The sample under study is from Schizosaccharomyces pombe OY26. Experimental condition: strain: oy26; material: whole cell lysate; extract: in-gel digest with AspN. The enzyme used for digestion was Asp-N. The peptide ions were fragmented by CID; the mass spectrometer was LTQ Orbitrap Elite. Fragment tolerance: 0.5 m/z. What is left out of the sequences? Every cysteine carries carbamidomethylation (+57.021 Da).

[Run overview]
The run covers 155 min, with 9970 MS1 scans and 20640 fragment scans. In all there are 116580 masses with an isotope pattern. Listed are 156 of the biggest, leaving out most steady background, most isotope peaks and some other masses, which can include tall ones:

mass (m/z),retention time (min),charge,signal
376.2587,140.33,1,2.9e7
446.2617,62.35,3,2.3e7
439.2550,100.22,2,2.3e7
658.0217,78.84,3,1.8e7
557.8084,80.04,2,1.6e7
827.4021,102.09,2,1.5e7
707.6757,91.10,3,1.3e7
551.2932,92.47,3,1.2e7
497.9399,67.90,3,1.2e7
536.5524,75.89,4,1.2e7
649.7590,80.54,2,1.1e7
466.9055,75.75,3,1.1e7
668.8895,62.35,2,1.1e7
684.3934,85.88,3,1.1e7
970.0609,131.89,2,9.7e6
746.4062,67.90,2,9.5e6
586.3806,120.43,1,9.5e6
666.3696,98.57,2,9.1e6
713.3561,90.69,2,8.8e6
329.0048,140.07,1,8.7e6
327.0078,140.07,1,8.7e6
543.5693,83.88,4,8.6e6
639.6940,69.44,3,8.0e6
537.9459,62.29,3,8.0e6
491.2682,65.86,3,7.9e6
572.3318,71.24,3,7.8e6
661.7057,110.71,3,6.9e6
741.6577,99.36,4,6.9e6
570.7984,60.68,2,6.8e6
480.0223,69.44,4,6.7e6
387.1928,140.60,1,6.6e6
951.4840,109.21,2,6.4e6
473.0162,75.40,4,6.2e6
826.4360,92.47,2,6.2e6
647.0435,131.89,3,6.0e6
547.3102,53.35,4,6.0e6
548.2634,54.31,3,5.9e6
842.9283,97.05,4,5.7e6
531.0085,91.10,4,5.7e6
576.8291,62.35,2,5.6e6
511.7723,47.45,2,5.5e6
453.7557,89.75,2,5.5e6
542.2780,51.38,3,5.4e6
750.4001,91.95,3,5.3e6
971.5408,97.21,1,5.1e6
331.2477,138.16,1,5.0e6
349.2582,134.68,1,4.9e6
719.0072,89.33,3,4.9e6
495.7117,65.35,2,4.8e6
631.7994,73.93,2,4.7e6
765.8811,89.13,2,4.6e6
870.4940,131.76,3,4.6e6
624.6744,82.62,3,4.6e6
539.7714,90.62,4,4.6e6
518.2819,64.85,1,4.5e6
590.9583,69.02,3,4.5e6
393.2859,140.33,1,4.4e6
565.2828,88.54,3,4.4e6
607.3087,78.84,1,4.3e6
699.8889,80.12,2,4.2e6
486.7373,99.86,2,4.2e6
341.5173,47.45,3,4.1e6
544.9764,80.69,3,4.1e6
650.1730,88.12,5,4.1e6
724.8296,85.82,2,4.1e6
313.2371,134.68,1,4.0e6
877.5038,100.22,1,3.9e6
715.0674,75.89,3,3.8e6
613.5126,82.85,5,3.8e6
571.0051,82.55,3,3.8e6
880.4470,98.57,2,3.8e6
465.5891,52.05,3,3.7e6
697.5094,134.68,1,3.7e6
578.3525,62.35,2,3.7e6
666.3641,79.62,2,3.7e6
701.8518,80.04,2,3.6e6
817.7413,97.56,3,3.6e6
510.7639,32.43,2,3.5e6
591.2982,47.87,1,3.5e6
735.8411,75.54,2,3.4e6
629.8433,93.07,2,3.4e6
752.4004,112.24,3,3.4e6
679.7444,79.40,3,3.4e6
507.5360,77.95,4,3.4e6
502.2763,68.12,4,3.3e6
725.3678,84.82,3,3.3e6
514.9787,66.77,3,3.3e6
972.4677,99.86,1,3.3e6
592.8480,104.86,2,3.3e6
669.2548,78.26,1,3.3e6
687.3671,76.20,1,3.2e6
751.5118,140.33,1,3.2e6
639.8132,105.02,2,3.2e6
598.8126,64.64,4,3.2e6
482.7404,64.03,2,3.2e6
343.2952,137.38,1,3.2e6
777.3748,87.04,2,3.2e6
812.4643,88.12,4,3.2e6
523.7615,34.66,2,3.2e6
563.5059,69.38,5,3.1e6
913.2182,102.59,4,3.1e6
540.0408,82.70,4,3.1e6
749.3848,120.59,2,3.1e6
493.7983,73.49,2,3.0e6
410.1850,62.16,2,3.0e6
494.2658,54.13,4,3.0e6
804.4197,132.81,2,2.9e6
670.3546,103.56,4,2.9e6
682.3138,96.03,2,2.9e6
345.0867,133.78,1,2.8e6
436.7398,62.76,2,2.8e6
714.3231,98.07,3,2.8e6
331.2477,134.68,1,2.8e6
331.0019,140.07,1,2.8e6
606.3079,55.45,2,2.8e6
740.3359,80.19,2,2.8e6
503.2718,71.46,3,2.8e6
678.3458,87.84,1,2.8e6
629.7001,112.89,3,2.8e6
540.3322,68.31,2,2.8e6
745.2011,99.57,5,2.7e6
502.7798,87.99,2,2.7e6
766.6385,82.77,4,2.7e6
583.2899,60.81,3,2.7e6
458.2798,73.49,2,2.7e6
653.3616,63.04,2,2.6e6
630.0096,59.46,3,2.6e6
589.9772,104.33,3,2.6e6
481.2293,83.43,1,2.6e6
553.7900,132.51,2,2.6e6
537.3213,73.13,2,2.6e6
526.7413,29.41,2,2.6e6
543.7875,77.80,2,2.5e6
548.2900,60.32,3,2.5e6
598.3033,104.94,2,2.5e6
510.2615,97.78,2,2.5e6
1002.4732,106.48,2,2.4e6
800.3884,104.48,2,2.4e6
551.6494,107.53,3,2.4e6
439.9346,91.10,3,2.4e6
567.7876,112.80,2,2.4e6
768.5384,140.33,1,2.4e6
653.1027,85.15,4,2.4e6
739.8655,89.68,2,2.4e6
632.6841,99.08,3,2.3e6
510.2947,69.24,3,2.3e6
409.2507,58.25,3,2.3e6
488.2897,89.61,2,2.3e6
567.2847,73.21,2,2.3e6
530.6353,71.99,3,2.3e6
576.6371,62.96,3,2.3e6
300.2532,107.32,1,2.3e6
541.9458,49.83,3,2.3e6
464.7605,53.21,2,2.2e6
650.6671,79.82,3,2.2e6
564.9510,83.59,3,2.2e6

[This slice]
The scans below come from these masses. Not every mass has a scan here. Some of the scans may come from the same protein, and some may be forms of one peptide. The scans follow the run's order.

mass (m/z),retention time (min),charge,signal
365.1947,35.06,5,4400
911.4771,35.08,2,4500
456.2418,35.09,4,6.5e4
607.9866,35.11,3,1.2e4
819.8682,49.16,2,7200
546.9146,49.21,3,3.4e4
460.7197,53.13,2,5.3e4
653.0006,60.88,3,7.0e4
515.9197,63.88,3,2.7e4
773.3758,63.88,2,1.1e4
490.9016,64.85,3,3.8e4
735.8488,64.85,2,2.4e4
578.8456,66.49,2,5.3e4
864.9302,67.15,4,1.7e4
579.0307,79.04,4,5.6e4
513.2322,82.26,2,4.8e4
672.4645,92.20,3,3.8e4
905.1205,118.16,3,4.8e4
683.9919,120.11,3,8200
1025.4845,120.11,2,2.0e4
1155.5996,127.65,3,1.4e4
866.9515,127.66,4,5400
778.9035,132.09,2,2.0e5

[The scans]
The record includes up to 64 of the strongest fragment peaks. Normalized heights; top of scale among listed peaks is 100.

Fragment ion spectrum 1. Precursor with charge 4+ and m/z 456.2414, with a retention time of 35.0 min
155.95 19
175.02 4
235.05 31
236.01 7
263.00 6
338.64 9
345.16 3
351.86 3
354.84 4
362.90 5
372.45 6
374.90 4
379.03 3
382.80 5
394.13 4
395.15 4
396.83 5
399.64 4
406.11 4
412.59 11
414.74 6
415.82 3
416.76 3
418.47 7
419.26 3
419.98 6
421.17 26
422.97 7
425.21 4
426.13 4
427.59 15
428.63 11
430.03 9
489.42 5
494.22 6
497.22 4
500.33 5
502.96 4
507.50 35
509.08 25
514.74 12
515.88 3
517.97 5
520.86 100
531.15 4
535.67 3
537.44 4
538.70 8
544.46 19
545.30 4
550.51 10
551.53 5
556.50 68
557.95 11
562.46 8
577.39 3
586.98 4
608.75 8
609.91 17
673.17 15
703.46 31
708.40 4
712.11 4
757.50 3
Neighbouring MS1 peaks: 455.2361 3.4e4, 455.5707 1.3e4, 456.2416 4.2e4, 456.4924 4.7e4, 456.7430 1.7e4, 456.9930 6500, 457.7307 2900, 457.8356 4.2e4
Peaks accounted for: 155.95: y1; 421.17: y7++; 507.50: y9++; 338.64: y9+++; 557.95: y10++; 673.17: y12++; 520.86: y14+++; 263.00: b2; 708.40: b6; 556.50: b15+++; 235.05: a2
Top candidate: DFSKETTTASKRVSKH
Conf.: very strong
Lower-ranked matches: none found

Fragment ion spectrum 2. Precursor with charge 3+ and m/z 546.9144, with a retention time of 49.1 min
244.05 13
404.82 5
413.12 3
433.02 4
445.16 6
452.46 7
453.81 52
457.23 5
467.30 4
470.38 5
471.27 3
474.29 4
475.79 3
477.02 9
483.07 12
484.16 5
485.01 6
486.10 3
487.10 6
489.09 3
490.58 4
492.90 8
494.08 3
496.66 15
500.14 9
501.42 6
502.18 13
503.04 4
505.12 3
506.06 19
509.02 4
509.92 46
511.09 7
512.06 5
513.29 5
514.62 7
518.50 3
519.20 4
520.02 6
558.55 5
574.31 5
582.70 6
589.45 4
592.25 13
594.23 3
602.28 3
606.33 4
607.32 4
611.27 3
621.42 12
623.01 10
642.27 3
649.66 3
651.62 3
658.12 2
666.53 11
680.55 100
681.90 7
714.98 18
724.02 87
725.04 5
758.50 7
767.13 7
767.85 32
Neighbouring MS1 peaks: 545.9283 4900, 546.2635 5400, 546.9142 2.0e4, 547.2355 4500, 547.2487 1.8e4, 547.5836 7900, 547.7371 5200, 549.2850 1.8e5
Peaks accounted for: 621.42: y6; 509.92: b10++; 680.55: b13++; 724.02: b14++; 483.07: b14+++; 714.98: b14-H2O++
Top candidate: DSRMGGRGSNPPFSSS
Conf.: very strong
Lower-ranked matches: none found

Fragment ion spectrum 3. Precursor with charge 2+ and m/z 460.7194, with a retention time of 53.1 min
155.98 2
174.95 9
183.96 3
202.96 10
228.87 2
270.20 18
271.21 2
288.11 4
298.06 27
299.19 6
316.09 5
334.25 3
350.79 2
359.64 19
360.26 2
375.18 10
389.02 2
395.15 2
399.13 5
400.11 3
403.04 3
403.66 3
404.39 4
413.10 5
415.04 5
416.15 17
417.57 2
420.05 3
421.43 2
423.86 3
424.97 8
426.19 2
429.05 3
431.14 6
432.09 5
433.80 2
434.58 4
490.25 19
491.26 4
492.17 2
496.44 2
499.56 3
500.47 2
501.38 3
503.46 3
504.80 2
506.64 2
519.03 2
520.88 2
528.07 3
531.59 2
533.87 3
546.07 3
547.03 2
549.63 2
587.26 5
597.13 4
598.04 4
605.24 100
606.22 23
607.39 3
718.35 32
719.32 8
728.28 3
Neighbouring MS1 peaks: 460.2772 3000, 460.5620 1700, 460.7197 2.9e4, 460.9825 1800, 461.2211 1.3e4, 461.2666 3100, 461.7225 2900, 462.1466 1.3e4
Peaks accounted for: 375.18: y3; 490.25: y4; 605.24: y5; 718.35: y6; 359.64: y6++; 202.96: b2; 316.09: b3; 431.14: b4; 546.07: b5; 270.20: y2-H2O; 587.26: y5-H2O; 298.06: b3-H2O; 413.10: b4-H2O; 728.28: b7-H2O; 174.95: a2 or y1; 491.26: y4 M+1; 606.22: y5 M+1; 719.32: y6 M+1
Top candidate: DSIDDSIR
Conf.: very strong
Lower-ranked matches: none found

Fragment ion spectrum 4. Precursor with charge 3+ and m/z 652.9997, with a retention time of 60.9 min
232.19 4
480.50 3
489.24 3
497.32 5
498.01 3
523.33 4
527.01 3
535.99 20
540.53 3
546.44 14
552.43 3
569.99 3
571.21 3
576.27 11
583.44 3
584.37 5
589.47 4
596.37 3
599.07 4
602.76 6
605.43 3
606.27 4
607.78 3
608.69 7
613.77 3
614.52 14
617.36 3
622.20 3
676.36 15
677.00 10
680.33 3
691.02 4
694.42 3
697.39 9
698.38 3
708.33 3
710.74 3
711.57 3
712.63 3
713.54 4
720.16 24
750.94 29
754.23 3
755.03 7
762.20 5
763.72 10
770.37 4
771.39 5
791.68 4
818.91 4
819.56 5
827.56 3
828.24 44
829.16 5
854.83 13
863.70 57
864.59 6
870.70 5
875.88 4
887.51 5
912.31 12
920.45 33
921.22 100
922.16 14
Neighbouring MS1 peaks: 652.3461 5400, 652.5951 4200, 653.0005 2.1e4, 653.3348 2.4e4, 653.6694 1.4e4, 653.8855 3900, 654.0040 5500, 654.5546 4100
Peaks accounted for: 232.19: y2; 606.27: y6; 887.51: y9; 921.22: y18++; 697.39: b6; 912.31: b8; 535.99: b10++; 676.36: b13++; 720.16: b14++; 763.72: b15++; 828.24: b16++; 863.70: b17++; 920.45: b18++; 576.27: b17+++ or b11-NH3++; 854.83: b17-NH3++ or b17-H2O++; 698.38: b6 M+1
Top candidate: DKNPEIKSSAPLASSEANV
Conf.: very strong
Lower-ranked matches: none found

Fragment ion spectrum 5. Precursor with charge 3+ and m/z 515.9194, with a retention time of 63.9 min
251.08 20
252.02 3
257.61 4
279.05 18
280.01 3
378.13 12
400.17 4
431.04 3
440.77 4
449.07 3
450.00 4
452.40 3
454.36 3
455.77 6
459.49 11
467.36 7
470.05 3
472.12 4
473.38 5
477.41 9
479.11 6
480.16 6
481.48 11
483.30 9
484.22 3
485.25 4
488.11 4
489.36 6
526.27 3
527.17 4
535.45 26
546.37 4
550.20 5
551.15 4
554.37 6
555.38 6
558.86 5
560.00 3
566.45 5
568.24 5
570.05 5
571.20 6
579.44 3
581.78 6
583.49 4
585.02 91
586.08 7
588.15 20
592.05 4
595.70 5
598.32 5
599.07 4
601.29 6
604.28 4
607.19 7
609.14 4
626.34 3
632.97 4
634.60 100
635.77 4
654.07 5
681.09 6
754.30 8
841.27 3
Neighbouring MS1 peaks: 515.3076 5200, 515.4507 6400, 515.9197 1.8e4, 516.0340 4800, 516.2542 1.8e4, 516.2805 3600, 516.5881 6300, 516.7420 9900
Peaks accounted for: 535.45: y9++; 585.02: y10++; 634.60: y11++; 279.05: b2; 378.13: b3; 481.48: b8++; 251.08: a2
Top candidate: DYVVAEHFAPQRN
Conf.: strong
Lower-ranked matches: none found

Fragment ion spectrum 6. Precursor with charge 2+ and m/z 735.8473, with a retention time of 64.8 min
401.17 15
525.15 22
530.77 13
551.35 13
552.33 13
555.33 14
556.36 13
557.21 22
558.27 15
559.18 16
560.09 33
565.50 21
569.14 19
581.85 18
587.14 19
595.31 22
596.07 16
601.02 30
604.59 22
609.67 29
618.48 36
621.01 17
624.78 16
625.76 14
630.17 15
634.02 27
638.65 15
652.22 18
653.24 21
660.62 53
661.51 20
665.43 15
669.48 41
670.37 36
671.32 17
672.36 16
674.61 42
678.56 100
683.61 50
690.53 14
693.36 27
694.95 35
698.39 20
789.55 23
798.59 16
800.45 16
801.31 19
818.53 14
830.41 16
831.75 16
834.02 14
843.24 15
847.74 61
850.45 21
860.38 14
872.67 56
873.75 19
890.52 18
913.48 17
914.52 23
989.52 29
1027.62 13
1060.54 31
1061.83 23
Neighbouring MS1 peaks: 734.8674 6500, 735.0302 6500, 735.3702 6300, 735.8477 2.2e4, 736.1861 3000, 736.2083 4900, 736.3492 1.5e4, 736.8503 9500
Peaks accounted for: 678.56: y12++; 401.17: b3; 660.62: b5; 789.55: b6; 890.52: b7; 989.52: b8; 1060.54: b9; 683.61: b12++; 661.51: b5 M+1
Top candidate: DERMKETVASAFS
Conf.: very strong
Lower-ranked matches: none found

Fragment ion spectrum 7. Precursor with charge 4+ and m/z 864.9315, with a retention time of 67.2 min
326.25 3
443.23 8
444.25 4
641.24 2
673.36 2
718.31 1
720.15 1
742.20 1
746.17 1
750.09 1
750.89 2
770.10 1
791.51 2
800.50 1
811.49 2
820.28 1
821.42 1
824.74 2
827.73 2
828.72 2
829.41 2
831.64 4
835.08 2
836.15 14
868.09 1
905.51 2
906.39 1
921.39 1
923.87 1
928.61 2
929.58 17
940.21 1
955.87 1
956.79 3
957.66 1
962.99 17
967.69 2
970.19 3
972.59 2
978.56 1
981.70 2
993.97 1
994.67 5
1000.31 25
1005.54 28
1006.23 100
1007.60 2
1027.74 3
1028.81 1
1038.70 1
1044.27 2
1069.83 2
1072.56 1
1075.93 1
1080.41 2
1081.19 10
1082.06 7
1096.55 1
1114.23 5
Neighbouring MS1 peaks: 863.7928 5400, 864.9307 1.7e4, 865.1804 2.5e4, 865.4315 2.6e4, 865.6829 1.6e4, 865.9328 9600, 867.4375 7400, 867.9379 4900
Peaks accounted for: 443.23: y4; 970.19: b19++; 1027.74: b20++; 1005.54: b29+++; 1081.19: b31+++
Top candidate: DKNPEIKSSAPLASSEANVDTSKQTNATEPEVV
Conf.: strong
Lower-ranked matches: none found

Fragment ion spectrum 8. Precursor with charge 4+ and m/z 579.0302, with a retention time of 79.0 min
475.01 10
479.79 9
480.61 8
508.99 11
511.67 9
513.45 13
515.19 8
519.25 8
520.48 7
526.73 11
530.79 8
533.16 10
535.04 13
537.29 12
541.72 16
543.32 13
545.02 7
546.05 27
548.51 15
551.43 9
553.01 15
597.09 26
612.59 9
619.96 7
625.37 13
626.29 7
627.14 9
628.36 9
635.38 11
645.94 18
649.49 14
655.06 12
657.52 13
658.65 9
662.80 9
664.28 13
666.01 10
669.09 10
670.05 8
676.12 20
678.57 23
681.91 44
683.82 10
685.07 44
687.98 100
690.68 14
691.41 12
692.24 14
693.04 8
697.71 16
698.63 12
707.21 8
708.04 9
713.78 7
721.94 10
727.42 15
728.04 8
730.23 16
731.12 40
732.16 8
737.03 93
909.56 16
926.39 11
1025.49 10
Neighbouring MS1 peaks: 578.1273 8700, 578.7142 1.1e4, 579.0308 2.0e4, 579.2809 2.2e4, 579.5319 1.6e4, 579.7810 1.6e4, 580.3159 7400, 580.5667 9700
Peaks accounted for: 678.57: y12++; 479.79: b8++; 687.98: b11++; 737.03: b19+++
Top candidate: DKPMKGWDERMKETVASAFS
Conf.: strong
Lower-ranked matches: none found

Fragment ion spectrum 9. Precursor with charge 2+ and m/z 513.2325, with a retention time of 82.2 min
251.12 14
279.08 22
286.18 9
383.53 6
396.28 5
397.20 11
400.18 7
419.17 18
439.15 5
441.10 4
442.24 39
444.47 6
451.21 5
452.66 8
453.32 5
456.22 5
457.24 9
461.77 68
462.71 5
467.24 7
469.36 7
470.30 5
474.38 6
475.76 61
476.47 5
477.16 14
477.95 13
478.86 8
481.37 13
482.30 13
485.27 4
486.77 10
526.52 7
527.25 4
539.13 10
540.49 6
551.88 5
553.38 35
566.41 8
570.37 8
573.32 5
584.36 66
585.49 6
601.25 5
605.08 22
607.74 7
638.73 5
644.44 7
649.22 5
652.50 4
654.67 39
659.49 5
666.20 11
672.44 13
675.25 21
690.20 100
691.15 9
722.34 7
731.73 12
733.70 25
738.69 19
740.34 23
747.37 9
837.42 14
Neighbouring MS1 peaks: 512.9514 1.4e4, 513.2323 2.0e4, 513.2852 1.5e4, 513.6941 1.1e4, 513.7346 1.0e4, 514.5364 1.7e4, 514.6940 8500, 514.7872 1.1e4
Peaks accounted for: 286.18: y3; 400.18: y4; 584.36: y6; 747.37: y7; 279.08: b2; 442.24: b3; 539.13: b4; 740.34: b6; 837.42: b7; 469.36: y5-H2O; 722.34: b6-H2O; 251.12: a2; 585.49: y6 M+1
Top candidate: DYYPSNPIG
Conf.: very strong
Lower-ranked matches: none found

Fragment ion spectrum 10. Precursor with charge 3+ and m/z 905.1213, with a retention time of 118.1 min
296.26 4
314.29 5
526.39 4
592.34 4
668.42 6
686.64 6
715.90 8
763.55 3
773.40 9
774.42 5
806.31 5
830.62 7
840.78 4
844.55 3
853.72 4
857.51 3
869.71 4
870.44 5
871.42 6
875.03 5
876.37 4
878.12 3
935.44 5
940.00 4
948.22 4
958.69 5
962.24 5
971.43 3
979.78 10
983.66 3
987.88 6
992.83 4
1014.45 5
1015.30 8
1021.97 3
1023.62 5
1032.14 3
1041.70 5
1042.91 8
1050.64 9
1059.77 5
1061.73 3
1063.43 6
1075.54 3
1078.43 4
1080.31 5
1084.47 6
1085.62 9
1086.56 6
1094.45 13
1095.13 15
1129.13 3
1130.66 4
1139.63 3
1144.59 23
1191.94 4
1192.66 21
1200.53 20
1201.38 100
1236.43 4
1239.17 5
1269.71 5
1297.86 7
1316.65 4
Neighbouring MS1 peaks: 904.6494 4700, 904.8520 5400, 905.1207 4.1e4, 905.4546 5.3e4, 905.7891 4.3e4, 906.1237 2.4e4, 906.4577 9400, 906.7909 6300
Peaks accounted for: 314.29: y3; 526.39: y5; 686.64: y6; 773.40: y7; 844.55: y8; 958.69: y9; 1059.77: y10; 870.44: b8; 983.66: b9; 1297.86: b12; 763.55: b14++; 1094.45: b20++; 1200.53: b22++; 296.26: y3-H2O; 668.42: y6-H2O; 1085.62: b20-H2O++; 774.42: y7 M+1
Top candidate: DVRGELSLINSLVEETNASCVIHTG
Conf.: very strong
Lower-ranked matches: none found

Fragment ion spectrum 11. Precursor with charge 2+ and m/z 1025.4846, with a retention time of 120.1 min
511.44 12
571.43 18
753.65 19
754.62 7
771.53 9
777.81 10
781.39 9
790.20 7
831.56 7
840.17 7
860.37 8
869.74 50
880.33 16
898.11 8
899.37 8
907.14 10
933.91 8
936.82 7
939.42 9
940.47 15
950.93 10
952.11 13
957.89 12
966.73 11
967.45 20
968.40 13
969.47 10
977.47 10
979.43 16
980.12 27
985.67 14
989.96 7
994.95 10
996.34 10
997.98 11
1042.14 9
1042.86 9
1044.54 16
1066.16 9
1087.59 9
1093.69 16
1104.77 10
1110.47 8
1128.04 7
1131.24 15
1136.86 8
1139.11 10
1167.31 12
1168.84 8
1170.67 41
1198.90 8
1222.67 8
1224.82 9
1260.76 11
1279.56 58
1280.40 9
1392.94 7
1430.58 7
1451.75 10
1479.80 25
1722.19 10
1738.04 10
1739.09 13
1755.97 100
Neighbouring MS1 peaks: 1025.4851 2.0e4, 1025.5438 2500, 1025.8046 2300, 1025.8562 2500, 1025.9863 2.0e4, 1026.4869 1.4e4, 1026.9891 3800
Peaks accounted for: 880.33: y7; 979.43: y8; 1093.69: y9; 1222.67: y10; 1279.56: y11; 1392.94: y12; 1479.80: y13; 571.43: b5; 771.53: b7; 1170.67: b11; 1755.97: b16; 753.65: b7-H2O; 939.42: b9-H2O; 940.47: b9-NH3; 1738.04: b16-H2O; 1280.40: y11 M+1
Top candidate: DNVLESIGENVQQETVFE
Conf.: very strong
Lower-ranked matches: none found

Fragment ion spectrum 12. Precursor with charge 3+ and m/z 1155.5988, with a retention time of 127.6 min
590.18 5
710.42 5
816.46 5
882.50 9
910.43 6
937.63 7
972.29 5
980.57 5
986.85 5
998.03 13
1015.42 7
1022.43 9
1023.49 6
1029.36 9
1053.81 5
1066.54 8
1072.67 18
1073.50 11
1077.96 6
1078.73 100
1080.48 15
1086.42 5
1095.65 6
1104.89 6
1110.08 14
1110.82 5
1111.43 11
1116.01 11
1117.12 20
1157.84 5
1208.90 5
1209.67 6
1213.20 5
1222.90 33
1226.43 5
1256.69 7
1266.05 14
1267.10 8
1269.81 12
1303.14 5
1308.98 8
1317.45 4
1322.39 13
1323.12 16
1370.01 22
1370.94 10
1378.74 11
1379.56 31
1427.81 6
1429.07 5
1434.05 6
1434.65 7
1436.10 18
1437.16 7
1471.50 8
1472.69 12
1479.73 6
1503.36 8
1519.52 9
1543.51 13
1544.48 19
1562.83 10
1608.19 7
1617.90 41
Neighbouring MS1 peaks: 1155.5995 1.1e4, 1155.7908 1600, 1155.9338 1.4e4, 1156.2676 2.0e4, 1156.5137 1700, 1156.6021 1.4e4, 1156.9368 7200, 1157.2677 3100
Peaks accounted for: 1022.43: y9; 1434.05: y25++; 1015.42: b10; 1256.69: b12; 1157.84: b21++; 1266.05: b23++; 1322.39: b24++; 1378.74: b25++; 1436.10: b26++; 1543.51: b28++; 1029.36: b28+++; 1116.01: b30+++; 710.42: b7-H2O; 910.43: b9-H2O; 1370.01: b25-H2O++; 1023.49: y9 M+1
Top candidate: DLLSGLESLSLKTNPKSEQCLESLLNSQFIT
Conf.: strong
Lower-ranked matches: none found

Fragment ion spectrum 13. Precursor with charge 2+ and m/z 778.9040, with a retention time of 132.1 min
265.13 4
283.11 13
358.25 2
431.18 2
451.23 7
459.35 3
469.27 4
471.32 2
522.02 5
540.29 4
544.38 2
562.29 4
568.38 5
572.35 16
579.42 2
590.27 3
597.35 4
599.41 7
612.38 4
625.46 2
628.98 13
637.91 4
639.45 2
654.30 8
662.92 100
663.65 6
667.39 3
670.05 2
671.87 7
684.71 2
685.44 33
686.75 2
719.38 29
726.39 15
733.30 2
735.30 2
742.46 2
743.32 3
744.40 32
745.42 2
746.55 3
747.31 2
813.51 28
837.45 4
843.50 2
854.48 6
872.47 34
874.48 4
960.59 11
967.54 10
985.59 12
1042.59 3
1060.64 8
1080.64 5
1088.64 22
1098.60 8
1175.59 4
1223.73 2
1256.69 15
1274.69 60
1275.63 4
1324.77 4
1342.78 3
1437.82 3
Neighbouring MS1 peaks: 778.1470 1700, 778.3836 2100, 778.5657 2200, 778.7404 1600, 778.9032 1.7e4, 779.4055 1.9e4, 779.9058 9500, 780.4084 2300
Peaks accounted for: 283.11: y2; 469.27: y4; 597.35: y5; 744.40: y6; 872.47: y7; 985.59: y8; 1098.60: y9; 1342.78: y11; 459.35: b4; 572.35: b5; 685.44: b6; 813.51: b7; 960.59: b8; 1088.64: b9; 1175.59: b10; 1274.69: b11; 1437.82: b12; 265.13: y2-H2O; 451.23: y4-H2O; 579.42: y5-H2O; 726.39: y6-H2O; 854.48: y7-H2O; 967.54: y8-H2O; 1080.64: y9-H2O; 1324.77: y11-H2O; 667.39: b6-H2O; 1256.69: b11-H2O; 431.18: a4; 544.38: a5; 1060.64: a9; 745.42: y6 M+1; 1275.63: b11 M+1
Top candidate: DVPFLLQFQSVYT
Conf.: very strong
Lower-ranked matches: none found

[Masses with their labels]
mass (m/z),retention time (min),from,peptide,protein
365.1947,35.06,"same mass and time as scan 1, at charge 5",DFSKETTTASKRVSKH,SPAC8C9.04
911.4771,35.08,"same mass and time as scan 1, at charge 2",DFSKETTTASKRVSKH,SPAC8C9.04
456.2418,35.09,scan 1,DFSKETTTASKRVSKH,SPAC8C9.04
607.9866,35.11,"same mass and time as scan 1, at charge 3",DFSKETTTASKRVSKH,SPAC8C9.04
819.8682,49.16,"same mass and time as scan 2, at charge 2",DSRMGGRGSNPPFSSS,tif471
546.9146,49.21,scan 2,DSRMGGRGSNPPFSSS,tif471
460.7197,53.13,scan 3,DSIDDSIR,tif471
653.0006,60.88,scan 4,DKNPEIKSSAPLASSEANV,tif471
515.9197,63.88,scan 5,DYVVAEHFAPQRN,SPAC8C9.04
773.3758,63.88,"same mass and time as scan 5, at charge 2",DYVVAEHFAPQRN,SPAC8C9.04
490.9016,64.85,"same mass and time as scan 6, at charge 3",DERMKETVASAFS,tif471
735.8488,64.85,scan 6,DERMKETVASAFS,tif471
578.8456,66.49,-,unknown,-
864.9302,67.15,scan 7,DKNPEIKSSAPLASSEANVDTSKQTNATEPEVV,tif471
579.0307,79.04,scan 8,DKPMKGWDERMKETVASAFS,tif471
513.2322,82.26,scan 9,DYYPSNPIG,SPBC16H5.12c
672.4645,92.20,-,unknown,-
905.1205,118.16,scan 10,DVRGELSLINSLVEETNASCVIHTG,SPBC16H5.12c
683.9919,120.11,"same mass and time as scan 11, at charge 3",DNVLESIGENVQQETVFE,SPAC8C9.04
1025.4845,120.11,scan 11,DNVLESIGENVQQETVFE,SPAC8C9.04
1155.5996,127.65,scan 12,DLLSGLESLSLKTNPKSEQCLESLLNSQFIT,tif471
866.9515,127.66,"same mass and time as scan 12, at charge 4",DLLSGLESLSLKTNPKSEQCLESLLNSQFIT,tif471
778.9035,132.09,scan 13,DVPFLLQFQSVYT,tif471

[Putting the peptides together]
- Scans 1, 5 and 11: 3 peptides of Meiotically up-regulated protein C8C9.04 (SPAC8C9.04, O14273). These scans cover residues 178-190, 289-306 and 459-474 of its 647 residues.
- Scans 2, 3, 4, 6, 7, 8, 12 and 13: 8 peptides of Eukaryotic translation initiation factor 4 gamma (tif471, Q10475). These scans cover residues 710-742, 773-803, 831-863, 1077-1084 and 1292-1307 of its 1403 residues.
- Scans 9 and 10: 2 peptides of Uncharacterized protein C16H5.12c (SPBC16H5.12c, O42947). These scans cover residues 56-80 and 118-126 of its 737 residues.